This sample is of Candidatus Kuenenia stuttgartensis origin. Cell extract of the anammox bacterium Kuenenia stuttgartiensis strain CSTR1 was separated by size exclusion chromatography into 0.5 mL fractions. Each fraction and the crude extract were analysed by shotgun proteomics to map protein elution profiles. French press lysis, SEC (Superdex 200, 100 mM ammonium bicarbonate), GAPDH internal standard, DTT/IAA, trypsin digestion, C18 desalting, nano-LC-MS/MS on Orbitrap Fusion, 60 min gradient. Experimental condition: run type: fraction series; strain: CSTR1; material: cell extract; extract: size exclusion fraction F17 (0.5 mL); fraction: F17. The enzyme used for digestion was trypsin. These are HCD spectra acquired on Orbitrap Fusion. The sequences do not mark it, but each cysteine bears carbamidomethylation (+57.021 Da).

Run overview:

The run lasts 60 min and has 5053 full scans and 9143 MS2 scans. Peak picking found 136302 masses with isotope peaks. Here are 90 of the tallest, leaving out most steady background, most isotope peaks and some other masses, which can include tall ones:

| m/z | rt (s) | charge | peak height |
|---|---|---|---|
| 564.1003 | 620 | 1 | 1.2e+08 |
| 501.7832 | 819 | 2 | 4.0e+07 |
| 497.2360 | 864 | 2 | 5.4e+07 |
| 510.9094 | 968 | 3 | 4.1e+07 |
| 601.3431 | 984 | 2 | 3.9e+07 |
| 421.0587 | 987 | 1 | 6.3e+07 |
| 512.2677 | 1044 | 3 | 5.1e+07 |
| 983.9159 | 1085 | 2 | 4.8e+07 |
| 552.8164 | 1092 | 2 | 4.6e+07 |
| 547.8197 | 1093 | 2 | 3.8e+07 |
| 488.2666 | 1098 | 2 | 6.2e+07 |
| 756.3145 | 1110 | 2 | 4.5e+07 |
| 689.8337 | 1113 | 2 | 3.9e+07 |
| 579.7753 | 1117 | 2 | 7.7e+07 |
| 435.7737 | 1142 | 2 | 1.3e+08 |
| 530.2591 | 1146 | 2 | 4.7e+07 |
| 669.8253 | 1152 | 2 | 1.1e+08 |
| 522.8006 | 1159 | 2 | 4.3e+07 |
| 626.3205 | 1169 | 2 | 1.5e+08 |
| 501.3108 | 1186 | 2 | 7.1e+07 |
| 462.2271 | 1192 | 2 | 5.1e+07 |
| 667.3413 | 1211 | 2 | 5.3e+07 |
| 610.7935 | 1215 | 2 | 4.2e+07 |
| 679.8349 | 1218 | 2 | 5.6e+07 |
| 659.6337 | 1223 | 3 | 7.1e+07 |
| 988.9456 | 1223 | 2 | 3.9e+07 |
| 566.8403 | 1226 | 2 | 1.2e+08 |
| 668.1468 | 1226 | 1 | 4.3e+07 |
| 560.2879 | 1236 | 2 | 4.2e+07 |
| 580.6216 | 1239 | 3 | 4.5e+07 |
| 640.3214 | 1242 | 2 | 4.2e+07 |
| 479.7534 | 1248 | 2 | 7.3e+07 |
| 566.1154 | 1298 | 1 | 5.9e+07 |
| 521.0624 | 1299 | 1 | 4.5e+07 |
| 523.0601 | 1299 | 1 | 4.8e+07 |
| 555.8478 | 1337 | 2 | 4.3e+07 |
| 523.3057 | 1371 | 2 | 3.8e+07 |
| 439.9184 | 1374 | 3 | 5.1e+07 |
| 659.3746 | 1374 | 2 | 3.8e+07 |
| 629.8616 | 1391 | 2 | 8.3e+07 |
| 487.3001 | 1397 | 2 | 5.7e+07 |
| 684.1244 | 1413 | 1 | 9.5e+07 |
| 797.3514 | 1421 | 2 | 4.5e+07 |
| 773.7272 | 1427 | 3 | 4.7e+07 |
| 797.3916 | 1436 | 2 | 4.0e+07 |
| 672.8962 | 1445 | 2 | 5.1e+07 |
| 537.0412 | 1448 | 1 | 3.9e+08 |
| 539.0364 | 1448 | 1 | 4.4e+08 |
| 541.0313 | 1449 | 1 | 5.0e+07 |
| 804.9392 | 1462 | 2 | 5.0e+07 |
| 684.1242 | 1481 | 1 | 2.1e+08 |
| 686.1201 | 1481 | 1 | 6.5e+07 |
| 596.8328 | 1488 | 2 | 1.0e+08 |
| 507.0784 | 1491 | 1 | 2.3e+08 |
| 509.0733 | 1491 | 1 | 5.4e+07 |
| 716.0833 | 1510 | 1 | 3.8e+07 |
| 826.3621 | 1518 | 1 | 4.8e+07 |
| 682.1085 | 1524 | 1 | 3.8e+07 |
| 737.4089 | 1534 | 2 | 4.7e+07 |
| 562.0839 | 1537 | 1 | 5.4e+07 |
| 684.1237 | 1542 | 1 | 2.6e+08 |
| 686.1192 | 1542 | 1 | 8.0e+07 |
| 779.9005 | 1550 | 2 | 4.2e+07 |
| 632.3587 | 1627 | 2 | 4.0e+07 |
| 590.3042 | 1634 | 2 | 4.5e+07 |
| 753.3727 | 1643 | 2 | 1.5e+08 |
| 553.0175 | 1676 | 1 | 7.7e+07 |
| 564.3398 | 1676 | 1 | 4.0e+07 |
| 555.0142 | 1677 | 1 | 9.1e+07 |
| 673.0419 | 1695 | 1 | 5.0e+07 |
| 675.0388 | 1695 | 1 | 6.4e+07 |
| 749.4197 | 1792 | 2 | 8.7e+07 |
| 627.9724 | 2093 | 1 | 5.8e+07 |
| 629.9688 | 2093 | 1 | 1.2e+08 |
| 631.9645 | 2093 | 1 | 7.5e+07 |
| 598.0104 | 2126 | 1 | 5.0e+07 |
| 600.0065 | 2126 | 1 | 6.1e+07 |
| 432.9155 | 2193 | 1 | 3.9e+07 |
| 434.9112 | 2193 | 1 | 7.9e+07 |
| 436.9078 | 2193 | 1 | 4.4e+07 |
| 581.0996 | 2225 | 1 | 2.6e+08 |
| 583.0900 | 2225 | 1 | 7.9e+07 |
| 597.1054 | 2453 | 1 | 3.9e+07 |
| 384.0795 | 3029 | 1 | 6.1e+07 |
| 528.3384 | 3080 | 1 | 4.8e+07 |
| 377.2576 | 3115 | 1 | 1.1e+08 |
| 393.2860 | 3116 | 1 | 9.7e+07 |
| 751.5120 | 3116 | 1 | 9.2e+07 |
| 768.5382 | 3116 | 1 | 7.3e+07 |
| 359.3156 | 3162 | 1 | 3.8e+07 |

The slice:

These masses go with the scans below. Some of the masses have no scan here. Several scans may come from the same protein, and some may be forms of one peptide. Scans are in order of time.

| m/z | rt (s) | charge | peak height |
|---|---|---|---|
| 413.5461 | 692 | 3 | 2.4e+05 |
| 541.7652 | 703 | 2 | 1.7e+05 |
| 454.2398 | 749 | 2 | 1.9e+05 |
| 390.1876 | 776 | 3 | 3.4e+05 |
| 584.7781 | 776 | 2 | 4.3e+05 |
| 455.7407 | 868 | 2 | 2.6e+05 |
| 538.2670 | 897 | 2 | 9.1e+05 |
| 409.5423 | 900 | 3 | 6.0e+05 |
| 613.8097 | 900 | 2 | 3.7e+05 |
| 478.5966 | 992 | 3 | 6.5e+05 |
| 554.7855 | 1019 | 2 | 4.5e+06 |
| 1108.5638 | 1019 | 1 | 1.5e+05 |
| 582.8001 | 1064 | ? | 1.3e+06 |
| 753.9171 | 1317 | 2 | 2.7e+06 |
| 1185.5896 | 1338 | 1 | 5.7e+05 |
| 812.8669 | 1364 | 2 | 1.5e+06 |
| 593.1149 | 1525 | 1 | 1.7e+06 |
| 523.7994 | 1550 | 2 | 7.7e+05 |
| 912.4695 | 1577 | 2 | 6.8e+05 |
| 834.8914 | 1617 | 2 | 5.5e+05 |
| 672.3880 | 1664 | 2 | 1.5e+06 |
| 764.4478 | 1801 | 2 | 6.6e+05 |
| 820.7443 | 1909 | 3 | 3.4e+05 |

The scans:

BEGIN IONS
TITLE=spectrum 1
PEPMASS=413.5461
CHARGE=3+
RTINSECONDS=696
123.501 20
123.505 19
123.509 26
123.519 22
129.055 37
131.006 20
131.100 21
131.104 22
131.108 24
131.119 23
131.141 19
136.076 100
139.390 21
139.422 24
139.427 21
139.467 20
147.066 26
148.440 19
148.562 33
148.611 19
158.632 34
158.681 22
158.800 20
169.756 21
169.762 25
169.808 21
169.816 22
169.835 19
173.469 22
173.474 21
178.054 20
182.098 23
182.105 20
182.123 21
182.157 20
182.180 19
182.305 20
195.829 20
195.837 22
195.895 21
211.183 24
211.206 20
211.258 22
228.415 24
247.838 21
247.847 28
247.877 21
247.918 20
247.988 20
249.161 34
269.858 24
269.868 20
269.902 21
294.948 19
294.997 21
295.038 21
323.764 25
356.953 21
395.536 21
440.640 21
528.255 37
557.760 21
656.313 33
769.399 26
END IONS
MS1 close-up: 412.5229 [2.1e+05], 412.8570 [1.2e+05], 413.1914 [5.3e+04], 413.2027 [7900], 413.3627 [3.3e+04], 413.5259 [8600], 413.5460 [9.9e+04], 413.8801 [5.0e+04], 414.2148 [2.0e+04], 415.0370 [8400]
What each peak is: 528.255: y4, 656.313: y5, 769.399: y6
Proposed peptides: {"VNQQIQHSER": "moderate, 65%"}
Protein: Large ribosomal subunit assembly factor BipA (bipA, Q1Q4Q3, Kuenenia stuttgartiensis), if the peptide is right

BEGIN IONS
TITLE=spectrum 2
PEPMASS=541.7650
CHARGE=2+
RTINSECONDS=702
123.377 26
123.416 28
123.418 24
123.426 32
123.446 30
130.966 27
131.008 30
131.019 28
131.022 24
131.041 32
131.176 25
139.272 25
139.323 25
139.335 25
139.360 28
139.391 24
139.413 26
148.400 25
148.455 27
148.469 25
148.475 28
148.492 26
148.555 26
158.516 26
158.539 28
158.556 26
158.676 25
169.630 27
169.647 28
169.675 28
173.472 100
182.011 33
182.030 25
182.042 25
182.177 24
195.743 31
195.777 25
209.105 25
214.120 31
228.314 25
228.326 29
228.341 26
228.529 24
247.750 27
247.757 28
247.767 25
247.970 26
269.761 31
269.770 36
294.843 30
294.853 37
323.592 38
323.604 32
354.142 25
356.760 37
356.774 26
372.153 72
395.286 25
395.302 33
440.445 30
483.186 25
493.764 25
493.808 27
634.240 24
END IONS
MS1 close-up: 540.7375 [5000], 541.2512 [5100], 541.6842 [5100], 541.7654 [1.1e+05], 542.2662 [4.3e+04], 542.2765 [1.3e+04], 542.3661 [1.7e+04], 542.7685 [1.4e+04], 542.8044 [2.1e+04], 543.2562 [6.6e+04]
What each peak is: nothing assigned
Proposed peptides: not identified

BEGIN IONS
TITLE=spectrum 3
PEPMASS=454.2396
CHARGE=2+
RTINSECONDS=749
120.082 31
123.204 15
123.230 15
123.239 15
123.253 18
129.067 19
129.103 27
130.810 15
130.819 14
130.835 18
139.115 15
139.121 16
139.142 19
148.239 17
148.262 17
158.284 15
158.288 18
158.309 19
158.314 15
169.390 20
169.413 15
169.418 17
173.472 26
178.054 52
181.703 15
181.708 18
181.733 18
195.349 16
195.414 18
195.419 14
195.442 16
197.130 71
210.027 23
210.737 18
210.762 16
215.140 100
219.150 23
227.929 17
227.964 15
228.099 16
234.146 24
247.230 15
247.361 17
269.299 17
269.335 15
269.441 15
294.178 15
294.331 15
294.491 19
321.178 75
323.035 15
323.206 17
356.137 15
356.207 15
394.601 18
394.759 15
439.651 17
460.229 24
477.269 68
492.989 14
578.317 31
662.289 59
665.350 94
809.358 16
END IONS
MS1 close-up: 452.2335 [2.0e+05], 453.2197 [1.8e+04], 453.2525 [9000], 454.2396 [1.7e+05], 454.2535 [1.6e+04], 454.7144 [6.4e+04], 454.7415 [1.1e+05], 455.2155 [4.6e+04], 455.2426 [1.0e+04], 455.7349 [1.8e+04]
What each peak is: 215.140: a2, 665.350: y7, 321.178: y3, 477.269: y5, 578.317: y6, 129.103: y1-18, 234.146: y2
Proposed peptides: {"EISTGVSSK": "very strong, 99%"}
Protein: Riboflavin biosynthesis protein RibBA (ribA, Q1Q2L0, Kuenenia stuttgartiensis)

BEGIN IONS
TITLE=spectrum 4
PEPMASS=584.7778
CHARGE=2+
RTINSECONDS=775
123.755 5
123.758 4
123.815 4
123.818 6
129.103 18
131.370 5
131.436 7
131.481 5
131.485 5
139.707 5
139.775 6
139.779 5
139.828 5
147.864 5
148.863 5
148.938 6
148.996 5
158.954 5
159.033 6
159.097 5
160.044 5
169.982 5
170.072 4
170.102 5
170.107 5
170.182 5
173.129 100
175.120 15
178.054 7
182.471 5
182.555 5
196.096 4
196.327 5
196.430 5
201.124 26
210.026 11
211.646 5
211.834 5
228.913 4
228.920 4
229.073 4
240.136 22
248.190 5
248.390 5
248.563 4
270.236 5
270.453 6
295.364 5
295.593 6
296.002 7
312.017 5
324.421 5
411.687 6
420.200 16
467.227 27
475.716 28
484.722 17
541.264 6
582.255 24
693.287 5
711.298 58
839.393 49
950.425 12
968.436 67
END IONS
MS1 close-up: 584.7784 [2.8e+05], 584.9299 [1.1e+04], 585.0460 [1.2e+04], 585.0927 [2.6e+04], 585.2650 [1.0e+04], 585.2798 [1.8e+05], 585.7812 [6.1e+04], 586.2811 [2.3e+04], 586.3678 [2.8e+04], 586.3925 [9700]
What each peak is: 173.129: a2, 968.436: y7, 711.298: y5, 839.393: y6, 475.716: y7-18^2+, 467.227: y3, 201.124: b2, 582.255: y4, 484.722: y7^2+, 420.200: y6^2+, 175.120: y1, 950.425: y7-18, 411.687: y6-17^2+, 541.264: y8^2+, 693.287: y5-18
Proposed peptides: {"SIEKEDYER": "very strong, 99%"}
Protein: Nucleotide excision repair protein, with UvrB/UvrC motif (KsCSTR_14770, Q1Q1F0, Kuenenia stuttgartiensis)

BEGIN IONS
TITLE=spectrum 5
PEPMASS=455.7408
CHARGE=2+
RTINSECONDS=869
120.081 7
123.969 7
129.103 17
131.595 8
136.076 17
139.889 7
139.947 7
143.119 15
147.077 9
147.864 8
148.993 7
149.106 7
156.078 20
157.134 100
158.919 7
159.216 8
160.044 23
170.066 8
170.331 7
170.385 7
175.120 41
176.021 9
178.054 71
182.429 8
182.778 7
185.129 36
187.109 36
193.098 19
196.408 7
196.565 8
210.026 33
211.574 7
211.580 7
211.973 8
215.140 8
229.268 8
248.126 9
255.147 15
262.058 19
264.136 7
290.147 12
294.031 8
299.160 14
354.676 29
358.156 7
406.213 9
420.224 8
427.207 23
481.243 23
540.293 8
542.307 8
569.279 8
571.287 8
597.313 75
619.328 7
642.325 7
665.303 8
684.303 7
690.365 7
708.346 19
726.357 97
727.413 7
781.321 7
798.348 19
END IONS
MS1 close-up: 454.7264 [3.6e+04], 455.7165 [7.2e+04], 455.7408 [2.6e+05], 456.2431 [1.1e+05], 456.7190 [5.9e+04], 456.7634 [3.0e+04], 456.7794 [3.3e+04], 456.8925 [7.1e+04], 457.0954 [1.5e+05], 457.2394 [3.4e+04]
What each peak is: 157.134: a2, 726.357: y6, 597.313: y5, 175.120: y1, 185.129: b2, 354.676: y6-18^2+, 427.207: y3, 708.346: y6-18, 299.160: y5^2+, 290.147: y2, 540.293: y4, 420.224: y7^2+
Proposed peptides: {"ALEGLHDR": "very strong, 99%"}
Protein: Large ribosomal subunit assembly factor BipA (bipA, Q1Q4Q3, Kuenenia stuttgartiensis)

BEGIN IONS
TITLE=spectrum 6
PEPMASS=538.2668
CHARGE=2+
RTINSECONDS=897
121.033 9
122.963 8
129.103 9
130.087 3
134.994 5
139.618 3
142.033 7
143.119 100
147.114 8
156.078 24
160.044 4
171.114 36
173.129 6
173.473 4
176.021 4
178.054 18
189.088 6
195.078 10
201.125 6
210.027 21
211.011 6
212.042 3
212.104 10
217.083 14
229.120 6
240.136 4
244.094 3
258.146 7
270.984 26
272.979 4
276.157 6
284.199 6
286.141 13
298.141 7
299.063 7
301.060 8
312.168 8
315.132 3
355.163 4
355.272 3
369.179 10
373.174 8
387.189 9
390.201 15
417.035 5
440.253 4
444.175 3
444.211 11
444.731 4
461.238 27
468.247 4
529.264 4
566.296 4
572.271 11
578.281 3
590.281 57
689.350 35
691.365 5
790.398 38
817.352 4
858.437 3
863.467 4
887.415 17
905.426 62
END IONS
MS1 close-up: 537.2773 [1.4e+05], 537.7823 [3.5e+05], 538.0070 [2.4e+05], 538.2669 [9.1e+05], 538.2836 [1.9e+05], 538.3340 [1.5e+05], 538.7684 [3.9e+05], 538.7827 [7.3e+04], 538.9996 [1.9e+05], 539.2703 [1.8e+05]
What each peak is: 143.119: a2, 905.426: y8, 590.281: y5, 790.398: y7, 171.114: b2, 689.350: y6, 461.238: y4, 887.415: y8-18, 390.201: y3, 217.083: int DT, 286.141: b3, 572.271: y5-18, 444.211: y4-17, 369.179: b4-18, 387.189: b4, 129.103: y1-18, 373.174: y3-17, 147.114: y1, 258.146: a3, 173.129: int TV-28, 229.120: int LD, 189.088: int DT-28, 276.157: y2, 201.125: int TV, 529.264: p-18^2+, 468.247: b5-18, 244.094: int NE, 315.132: int EAN, 130.087: y1-17, 444.175: int EANE
Proposed peptides: {"GLDTVEANEK": "very strong, 99%"}
Protein: Riboflavin biosynthesis protein RibBA (ribA, Q1Q2L0, Kuenenia stuttgartiensis)

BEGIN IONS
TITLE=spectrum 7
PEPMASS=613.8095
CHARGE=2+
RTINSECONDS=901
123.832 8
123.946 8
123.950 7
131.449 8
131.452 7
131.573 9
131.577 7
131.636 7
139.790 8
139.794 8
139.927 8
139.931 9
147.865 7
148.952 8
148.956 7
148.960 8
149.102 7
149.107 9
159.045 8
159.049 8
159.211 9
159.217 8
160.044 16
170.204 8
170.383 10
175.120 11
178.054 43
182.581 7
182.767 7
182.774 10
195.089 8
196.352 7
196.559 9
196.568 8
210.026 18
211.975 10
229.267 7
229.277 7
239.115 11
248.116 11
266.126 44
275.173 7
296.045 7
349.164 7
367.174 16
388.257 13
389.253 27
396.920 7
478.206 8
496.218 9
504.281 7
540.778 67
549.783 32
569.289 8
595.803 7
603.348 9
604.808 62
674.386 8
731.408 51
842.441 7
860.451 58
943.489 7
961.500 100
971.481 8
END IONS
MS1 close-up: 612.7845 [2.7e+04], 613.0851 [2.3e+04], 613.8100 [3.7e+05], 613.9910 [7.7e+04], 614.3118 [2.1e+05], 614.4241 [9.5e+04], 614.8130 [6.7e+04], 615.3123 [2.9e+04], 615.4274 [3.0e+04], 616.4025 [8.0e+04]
What each peak is: 961.500: y9, 540.778: y10-18^2+, 604.808: p-18^2+, 860.451: y8, 731.408: y7, 266.126: b3, 549.783: y10^2+, 389.253: y3, 367.174: b4, 248.116: b3-18, 239.115: int HT, 175.120: y1, 603.348: y5, 496.218: b5, 478.206: b5-18, 569.289: y11-18^2+, 195.089: int GH, 674.386: y6, 842.441: y8-18, 943.489: y9-18, 349.164: b4-18, 504.281: y4
Proposed peptides: {"AGHTEGAVDLTR": "very strong, 99%"}
Protein: Riboflavin biosynthesis protein RibBA (ribA, Q1Q2L0, Kuenenia stuttgartiensis)

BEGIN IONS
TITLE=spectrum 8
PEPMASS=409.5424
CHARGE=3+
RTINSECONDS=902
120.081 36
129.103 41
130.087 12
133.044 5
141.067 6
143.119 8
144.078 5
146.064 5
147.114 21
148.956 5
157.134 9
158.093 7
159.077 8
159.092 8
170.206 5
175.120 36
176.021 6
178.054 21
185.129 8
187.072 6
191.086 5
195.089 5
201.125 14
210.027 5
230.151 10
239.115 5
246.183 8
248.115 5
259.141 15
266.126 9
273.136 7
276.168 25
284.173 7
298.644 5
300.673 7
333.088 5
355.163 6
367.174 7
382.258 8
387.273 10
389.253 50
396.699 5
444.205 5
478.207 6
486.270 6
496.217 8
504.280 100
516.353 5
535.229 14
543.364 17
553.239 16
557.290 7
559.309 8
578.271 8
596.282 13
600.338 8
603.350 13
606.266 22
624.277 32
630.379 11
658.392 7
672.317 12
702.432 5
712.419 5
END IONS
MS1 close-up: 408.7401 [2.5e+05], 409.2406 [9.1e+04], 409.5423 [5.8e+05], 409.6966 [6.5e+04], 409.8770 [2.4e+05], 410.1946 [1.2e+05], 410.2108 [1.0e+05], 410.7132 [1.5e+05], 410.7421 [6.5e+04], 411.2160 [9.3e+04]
The same neutral mass as scan 7, at another charge and at about the same time. Recurring here: scan 7's b3, b4, b5, y1, y3, y4 and y5.
What each peak is: 504.280: y4, 389.253: y3, 175.120: y1, 624.277: b7, 276.168: y2, 606.266: b7-18, 553.239: b6, 259.141: y2-17, 535.229: b6-18, 596.282: a7, 603.350: y5, 266.126: b3, 496.217: b5, 159.077: int EG-28, 367.174: b4, 158.093: y1-17, 486.270: y4-18, 478.207: b5-18, 187.072: int EG, 195.089: int GH, 239.115: int HT, 248.115: b3-18
Proposed peptides: {"AGHTEGAVDLTR": "very strong, 99%"}
Protein: Riboflavin biosynthesis protein RibBA (ribA, Q1Q2L0, Kuenenia stuttgartiensis)

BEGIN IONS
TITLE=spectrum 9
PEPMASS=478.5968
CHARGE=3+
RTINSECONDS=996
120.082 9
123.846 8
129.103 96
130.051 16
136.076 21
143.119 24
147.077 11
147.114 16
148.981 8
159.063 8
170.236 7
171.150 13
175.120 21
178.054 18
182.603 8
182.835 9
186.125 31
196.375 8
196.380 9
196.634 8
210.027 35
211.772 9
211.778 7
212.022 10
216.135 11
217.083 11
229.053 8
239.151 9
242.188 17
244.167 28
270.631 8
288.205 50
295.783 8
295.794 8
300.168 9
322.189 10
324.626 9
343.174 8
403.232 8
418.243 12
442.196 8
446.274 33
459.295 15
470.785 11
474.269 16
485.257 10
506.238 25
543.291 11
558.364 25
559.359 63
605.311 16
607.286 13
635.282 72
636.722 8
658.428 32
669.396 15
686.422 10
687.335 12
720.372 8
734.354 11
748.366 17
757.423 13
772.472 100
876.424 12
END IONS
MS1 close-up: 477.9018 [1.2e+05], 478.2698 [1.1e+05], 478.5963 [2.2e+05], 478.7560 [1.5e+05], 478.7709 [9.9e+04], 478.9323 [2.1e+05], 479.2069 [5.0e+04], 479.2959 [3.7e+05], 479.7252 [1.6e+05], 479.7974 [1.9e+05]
What each peak is: 129.103: y1-18, 635.282: b5, 244.167: y2, 558.364: y5, 506.238: b4, 136.076: imm. Y, 748.366: b6, 147.114: y1, 459.295: y4, 669.396: y6-17, 607.286: a5, 876.424: b7, 686.422: y6, 343.174: b3, 720.372: a6
Proposed peptides: {"REGYELQVSKPK": "very strong, 99%"}
Protein: Large ribosomal subunit assembly factor BipA (bipA, Q1Q4Q3, Kuenenia stuttgartiensis)

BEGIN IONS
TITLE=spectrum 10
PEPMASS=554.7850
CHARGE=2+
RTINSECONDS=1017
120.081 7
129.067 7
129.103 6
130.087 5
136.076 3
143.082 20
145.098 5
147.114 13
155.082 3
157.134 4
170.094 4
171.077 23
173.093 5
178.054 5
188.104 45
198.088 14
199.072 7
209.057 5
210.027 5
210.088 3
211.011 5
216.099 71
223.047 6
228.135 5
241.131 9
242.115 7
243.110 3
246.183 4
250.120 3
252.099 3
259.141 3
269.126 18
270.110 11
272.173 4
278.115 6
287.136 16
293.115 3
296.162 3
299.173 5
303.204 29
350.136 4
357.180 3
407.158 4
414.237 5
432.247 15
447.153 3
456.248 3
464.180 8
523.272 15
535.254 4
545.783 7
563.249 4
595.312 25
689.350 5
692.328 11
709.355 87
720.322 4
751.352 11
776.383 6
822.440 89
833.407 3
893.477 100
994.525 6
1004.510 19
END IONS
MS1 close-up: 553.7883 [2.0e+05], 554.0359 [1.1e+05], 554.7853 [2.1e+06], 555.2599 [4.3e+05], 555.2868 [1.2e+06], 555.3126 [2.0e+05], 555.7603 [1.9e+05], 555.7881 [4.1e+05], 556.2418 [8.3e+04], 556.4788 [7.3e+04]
What each peak is: 893.477: y8, 822.440: y7, 709.355: y6, 216.099: b2, 188.104: a2, 303.204: y3, 595.312: y5, 269.126: b3-18, 287.136: b3, 432.247: y4, 198.088: b2-18, 147.114: y1, 270.110: b3-17, 692.328: y6-17, 464.180: int NYEG, 199.072: b2-17, 545.783: p-18^2+, 129.103: y1-18, 994.525: y9, 278.115: int NY, 173.093: int TA, 228.135: int IN, 130.087: y1-17, 145.098: int TA-28, 414.237: y4-18, 299.173: int AIN, 407.158: int NYE, 246.183: y2, 350.136: int YEG, 155.082: int TA-18, 136.076: imm. Y, 250.120: int NY-28, 259.141: a3, 293.115: int YE
Proposed peptides: {"NTAINYEGVK": "very strong, 99%"}
Protein: Large ribosomal subunit assembly factor BipA (bipA, Q1Q4Q3, Kuenenia stuttgartiensis)

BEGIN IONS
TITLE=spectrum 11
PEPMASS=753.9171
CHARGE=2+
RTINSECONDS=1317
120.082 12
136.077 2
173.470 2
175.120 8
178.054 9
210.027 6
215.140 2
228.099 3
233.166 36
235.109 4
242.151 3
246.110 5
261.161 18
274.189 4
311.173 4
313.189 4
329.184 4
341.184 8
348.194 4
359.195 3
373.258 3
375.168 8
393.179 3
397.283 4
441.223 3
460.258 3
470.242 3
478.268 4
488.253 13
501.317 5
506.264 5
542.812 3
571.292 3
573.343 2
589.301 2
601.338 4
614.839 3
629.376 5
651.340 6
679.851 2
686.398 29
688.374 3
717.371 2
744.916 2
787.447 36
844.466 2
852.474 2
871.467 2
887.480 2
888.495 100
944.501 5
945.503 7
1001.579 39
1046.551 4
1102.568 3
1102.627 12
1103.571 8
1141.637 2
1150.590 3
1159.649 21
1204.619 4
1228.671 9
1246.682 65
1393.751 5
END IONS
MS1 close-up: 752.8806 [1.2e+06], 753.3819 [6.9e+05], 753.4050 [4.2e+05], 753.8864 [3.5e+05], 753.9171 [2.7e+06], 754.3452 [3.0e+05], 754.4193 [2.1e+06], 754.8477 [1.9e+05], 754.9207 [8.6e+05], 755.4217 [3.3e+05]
What each peak is: 888.495: y8, 1246.682: y12, 1001.579: y9, 787.447: y7, 233.166: a2, 686.398: y6, 1159.649: y11, 261.161: b2, 488.253: b5-18, 120.082: imm. F, 1102.627: y10, 1228.671: y12-18, 175.120: y1, 629.376: y5, 506.264: b5, 246.110: int SGT, 501.317: y4, 1393.751: y13, 601.338: b6-18, 274.189: y2, 235.109: int FS, 348.194: b3, 478.268: a5, 542.812: y10-18^2+, 228.099: int SGT-18, 614.839: y12-18^2+, 688.374: y13-18^2+, 359.195: int SGTI, 393.179: int FSGT, 373.258: y3, 1141.637: y11-18, 744.916: p-18^2+, 215.140: int TI, 871.467: y8-17
Proposed peptides: {"IFSGTITTGQQVVR": "very strong, 99%"}
Protein: Large ribosomal subunit assembly factor BipA (bipA, Q1Q4Q3, Kuenenia stuttgartiensis)

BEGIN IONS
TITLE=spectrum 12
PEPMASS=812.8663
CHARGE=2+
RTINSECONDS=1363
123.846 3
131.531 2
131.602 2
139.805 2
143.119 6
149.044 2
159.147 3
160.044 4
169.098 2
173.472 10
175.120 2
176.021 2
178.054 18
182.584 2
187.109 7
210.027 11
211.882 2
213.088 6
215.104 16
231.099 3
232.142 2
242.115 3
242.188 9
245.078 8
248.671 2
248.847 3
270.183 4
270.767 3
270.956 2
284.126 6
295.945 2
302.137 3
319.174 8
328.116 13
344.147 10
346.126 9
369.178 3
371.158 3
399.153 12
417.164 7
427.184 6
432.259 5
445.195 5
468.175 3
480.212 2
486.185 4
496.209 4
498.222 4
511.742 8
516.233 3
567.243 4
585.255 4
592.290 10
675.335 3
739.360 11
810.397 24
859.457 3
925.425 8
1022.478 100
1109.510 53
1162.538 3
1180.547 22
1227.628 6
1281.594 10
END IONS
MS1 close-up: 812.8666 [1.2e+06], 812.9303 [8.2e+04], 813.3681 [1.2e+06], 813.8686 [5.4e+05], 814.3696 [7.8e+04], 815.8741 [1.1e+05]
What each peak is: 1022.478: y9, 1109.510: y10, 810.397: y7, 1180.547: y11, 215.104: b2, 328.116: int DET-18, 739.360: y6, 592.290: y5, 344.147: b3, 1281.594: y12, 346.126: int DET, 245.078: int DE, 319.174: y3, 511.742: y9^2+, 925.425: y8, 417.164: int DETA, 187.109: a2, 213.088: int PD, 284.126: int PDA, 427.184: b4-18, 432.259: y4, 445.195: b4, 498.222: b5-18, 585.255: b6-18, 371.158: int ASPD, 1162.538: y11-18, 516.233: b5, 302.137: int ETA, 231.099: int ET, 232.142: y2, 175.120: y1
Proposed peptides: {"VDETASPDAFCISGR": "very strong, 99%"}
Protein: Large ribosomal subunit assembly factor BipA (bipA, Q1Q4Q3, Kuenenia stuttgartiensis)

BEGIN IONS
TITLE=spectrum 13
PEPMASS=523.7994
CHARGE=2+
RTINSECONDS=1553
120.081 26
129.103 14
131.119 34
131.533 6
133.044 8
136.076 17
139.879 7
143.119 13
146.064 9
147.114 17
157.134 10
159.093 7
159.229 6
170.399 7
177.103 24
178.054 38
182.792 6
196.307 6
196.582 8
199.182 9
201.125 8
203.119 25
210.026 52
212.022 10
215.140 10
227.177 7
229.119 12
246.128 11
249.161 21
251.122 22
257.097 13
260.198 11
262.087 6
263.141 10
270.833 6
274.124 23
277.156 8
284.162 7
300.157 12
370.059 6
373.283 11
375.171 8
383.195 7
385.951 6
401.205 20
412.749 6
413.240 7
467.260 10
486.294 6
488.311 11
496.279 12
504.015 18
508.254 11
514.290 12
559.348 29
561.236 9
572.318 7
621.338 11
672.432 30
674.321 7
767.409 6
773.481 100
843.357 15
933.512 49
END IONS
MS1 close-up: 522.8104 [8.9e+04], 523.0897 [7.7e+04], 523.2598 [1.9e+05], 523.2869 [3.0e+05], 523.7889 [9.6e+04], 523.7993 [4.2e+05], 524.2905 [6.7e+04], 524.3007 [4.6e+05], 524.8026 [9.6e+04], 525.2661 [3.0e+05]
What each peak is: 773.481: y7, 933.512: y8, 672.432: y6, 559.348: y5, 274.124: b2, 401.205: int TIAD, 147.114: y1, 129.103: y1-18, 300.157: int IAD, 246.128: a2, 260.198: y2, 488.311: y4, 373.283: y3, 467.260: y8^2+, 133.044: imm. C(cam), 375.171: b3, 413.240: int IADI, 674.321: b6
Proposed peptides: {"ICTIADIIK": "very strong, 99%"}
Protein: Riboflavin biosynthesis protein RibBA (ribA, Q1Q2L0, Kuenenia stuttgartiensis)

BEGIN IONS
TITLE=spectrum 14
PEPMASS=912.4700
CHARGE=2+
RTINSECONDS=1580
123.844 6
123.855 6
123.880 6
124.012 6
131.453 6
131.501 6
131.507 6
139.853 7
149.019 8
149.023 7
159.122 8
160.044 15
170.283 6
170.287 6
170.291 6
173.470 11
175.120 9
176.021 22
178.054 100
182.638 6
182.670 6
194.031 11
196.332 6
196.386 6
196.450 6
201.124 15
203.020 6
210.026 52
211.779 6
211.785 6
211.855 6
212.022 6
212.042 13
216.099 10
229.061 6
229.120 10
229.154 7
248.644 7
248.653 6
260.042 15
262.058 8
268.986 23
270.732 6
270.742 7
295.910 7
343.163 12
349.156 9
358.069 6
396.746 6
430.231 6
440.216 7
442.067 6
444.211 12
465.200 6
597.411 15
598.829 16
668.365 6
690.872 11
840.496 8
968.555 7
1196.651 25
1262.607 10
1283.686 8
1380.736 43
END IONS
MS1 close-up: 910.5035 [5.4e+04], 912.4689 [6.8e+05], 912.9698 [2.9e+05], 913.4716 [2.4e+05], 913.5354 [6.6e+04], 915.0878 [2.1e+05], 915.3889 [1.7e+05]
What each peak is: 1380.736: y12, 1196.651: y10, 598.829: y10^2+, 201.124: a2, 597.411: y5, 343.163: b3, 444.211: b4, 690.872: y12^2+, 229.120: b2, 175.120: y1, 1283.686: y11, 840.496: y7, 968.555: y8
Proposed peptides: {"DINTPSPMQNEPILVR": "very strong, 99%"}
Protein: Riboflavin biosynthesis protein RibBA (ribA, Q1Q2L0, Kuenenia stuttgartiensis)

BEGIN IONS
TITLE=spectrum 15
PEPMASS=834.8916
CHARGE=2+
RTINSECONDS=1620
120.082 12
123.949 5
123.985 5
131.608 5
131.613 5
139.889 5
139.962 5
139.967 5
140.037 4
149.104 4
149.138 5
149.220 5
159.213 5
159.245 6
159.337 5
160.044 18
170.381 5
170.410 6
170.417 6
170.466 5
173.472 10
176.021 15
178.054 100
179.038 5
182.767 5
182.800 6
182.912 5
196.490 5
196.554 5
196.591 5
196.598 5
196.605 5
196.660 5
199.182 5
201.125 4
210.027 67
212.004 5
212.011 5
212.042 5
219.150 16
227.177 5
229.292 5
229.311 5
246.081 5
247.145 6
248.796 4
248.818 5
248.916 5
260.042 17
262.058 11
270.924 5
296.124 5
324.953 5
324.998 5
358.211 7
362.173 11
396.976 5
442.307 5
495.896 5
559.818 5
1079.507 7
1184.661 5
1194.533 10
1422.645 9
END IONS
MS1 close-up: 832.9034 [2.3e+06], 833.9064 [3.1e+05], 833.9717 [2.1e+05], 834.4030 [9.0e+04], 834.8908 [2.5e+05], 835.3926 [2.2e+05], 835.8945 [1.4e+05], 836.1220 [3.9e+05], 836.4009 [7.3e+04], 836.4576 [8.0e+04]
What each peak is: 219.150: a2, 120.082: imm. F, 362.173: b3, 1194.533: y10, 1422.645: y12, 1079.507: y9, 247.145: b2
Proposed peptides: {"FVDLDANDEQLDFK": "weak, 60%"}
Protein: Large ribosomal subunit assembly factor BipA (bipA, Q1Q4Q3, Kuenenia stuttgartiensis), if the peptide is right

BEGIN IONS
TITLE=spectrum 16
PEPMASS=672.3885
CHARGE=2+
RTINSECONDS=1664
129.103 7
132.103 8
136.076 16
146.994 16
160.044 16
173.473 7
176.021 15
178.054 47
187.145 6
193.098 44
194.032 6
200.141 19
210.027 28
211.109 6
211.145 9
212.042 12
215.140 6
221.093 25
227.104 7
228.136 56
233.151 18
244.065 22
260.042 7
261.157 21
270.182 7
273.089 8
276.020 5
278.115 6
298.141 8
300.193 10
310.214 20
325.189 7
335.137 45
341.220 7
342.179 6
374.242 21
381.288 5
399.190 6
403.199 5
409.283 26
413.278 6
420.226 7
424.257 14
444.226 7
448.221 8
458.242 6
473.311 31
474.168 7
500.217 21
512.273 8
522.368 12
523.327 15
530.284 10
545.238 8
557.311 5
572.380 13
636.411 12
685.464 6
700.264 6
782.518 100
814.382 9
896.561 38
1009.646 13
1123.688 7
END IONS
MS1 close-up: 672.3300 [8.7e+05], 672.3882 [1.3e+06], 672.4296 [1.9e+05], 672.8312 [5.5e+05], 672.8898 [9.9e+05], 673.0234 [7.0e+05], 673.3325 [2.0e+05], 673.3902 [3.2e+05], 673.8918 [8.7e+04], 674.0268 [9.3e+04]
What each peak is: 782.518: y7, 228.136: int NL, 335.137: b3, 193.098: a2, 896.561: y8, 473.311: y4, 409.283: int PLVV, 221.093: b2, 261.157: y2, 374.242: y3, 310.214: int PLV, 200.141: int NL-28, 136.076: imm. Y, 424.257: int NPLV, 572.380: y5, 1009.646: y9, 522.368: int PLVVI, 636.411: int PLVVIN, 211.145: int PL, 448.221: b4, 545.238: b5-17, 420.226: a4, 1123.688: y10, 325.189: int LNP, 129.103: y1-18, 342.179: int NLN, 278.115: int YN, 685.464: y6
Proposed peptides: {"GYNLNPLVVINK": "very strong, 99%"}
Protein: Large ribosomal subunit assembly factor BipA (bipA, Q1Q4Q3, Kuenenia stuttgartiensis)

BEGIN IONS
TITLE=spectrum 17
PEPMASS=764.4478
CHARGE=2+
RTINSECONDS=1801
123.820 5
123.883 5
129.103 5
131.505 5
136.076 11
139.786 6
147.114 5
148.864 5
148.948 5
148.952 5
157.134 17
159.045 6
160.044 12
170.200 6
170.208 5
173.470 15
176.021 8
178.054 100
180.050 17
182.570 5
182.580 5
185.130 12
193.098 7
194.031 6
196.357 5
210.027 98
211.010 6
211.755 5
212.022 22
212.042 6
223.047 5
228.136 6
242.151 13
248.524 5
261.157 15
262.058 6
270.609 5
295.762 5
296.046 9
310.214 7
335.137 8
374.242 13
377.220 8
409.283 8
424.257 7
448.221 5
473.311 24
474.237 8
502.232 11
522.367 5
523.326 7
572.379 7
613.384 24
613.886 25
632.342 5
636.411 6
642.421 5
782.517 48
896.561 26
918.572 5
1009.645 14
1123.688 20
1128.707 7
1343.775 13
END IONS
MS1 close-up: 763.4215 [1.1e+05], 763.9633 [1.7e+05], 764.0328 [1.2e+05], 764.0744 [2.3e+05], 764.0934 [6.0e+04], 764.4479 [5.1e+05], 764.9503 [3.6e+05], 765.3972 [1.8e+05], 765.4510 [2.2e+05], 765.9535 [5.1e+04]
Against scan 16, this peptide measures about 184.12 Da heavier. The peaks in common include that scan's y2, y3, y4, y5, y7, y8, y9 and y10. Shifted by that mass: scan 16's b4 to 632.342 (b6 here).
What each peak is: 782.517: y7, 896.561: y8, 473.311: y4, 1123.688: y10, 157.134: a2, 261.157: y2, 1009.645: y9, 1343.775: y12, 242.151: b3, 374.242: y3, 185.130: b2, 136.076: imm. Y, 502.232: b5-17, 335.137: int GYN, 409.283: int PLVV, 572.379: y5, 310.214: int PLV, 424.257: int NPLV, 636.411: int PLVVIN, 448.221: int LGYN, 129.103: y1-18, 147.114: y1, 522.367: int PLVVI, 632.342: b6
Proposed peptides: {"ALGYNLNPLVVINK": "very strong, 99%"}
Protein: Large ribosomal subunit assembly factor BipA (bipA, Q1Q4Q3, Kuenenia stuttgartiensis)

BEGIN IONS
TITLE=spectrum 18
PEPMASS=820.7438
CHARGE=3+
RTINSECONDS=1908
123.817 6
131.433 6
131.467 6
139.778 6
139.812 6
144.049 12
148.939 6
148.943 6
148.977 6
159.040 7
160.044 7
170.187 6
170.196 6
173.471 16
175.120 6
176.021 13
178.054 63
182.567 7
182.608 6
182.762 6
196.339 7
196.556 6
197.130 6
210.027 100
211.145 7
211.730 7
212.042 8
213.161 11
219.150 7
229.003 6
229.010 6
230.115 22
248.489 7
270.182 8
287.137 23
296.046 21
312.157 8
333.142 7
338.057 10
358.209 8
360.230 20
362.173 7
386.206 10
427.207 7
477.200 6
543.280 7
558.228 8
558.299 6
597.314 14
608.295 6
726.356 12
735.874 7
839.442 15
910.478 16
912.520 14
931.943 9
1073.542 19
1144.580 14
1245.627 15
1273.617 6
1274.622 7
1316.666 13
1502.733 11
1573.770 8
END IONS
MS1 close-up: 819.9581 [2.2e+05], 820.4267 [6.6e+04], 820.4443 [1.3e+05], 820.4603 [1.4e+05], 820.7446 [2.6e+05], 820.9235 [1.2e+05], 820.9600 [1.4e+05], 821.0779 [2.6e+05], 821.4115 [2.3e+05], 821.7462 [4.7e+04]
Compared with scan 5, the neutral mass is about 1549.74 Da heavier. The peaks in common include scan 5's y1, y3, y5 and y6.
What each peak is: 287.137: b3, 230.115: b2, 1073.542: y9, 910.478: y8, 839.442: y7, 1245.627: y11, 1144.580: b12, 597.314: y5, 1316.666: b14, 726.356: y6, 1502.733: y14, 386.206: b4, 931.943: y18^2+, 358.209: a4, 1573.770: y15, 270.182: int GVL, 427.207: y3, 175.120: y1
Proposed peptides: {"TQGVLVSMAAGEATAYALEGLHDR": "very strong, 99%"}
Protein: Large ribosomal subunit assembly factor BipA (bipA, Q1Q4Q3, Kuenenia stuttgartiensis)

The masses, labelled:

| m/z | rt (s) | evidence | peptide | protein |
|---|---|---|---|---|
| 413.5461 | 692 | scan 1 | VNQQIQHSER (uncertain) | bipA, if the peptide is right |
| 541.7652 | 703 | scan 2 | unassigned | - |
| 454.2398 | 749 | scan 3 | EISTGVSSK | ribA |
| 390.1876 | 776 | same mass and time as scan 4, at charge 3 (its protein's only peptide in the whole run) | SIEKEDYER | Nucleotide excision repair protein, with UvrB/UvrC motif (Q1Q1F0) (rests on one peptide) |
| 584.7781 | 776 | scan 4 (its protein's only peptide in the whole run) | SIEKEDYER | Nucleotide excision repair protein, with UvrB/UvrC motif (Q1Q1F0) (rests on one peptide) |
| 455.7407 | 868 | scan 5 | ALEGLHDR | bipA |
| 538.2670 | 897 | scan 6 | GLDTVEANEK | ribA |
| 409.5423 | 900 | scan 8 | AGHTEGAVDLTR | ribA |
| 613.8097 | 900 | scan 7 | AGHTEGAVDLTR | ribA |
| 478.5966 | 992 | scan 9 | REGYELQVSKPK | bipA |
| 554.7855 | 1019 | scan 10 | NTAINYEGVK | bipA |
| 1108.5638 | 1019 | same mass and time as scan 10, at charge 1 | NTAINYEGVK | bipA |
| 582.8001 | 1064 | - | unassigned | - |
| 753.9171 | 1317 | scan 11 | IFSGTITTGQQVVR | bipA |
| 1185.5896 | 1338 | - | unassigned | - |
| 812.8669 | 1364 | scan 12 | VDETASPDAFCISGR | bipA |
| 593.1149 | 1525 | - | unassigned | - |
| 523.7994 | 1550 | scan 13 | ICTIADIIK | ribA |
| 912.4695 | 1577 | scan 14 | DINTPSPMQNEPILVR | ribA |
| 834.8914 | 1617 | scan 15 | FVDLDANDEQLDFK (uncertain) | bipA, if the peptide is right |
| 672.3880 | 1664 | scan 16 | GYNLNPLVVINK | bipA |
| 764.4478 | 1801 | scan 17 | ALGYNLNPLVVINK | bipA |
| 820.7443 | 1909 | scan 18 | TQGVLVSMAAGEATAYALEGLHDR | bipA |

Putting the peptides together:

- Scans 3, 6, 7, 8, 13 and 14: 5 peptides of Riboflavin biosynthesis protein RibBA (ribA, Q1Q2L0, Kuenenia stuttgartiensis). These scans cover residues 94-102, 141-152, 189-197, 246-261 and 323-332 of its 408 residues.
- Scans 5, 9, 10, 11, 12, 16, 17 and 18: 8 peptides of Large ribosomal subunit assembly factor BipA (bipA, Q1Q4Q3, Kuenenia stuttgartiensis). These scans cover residues 66-75, 122-135, 232-245, 353-367, 381-392 and 488-511 of its 616 residues. Scans 1 and 15 may belong here too.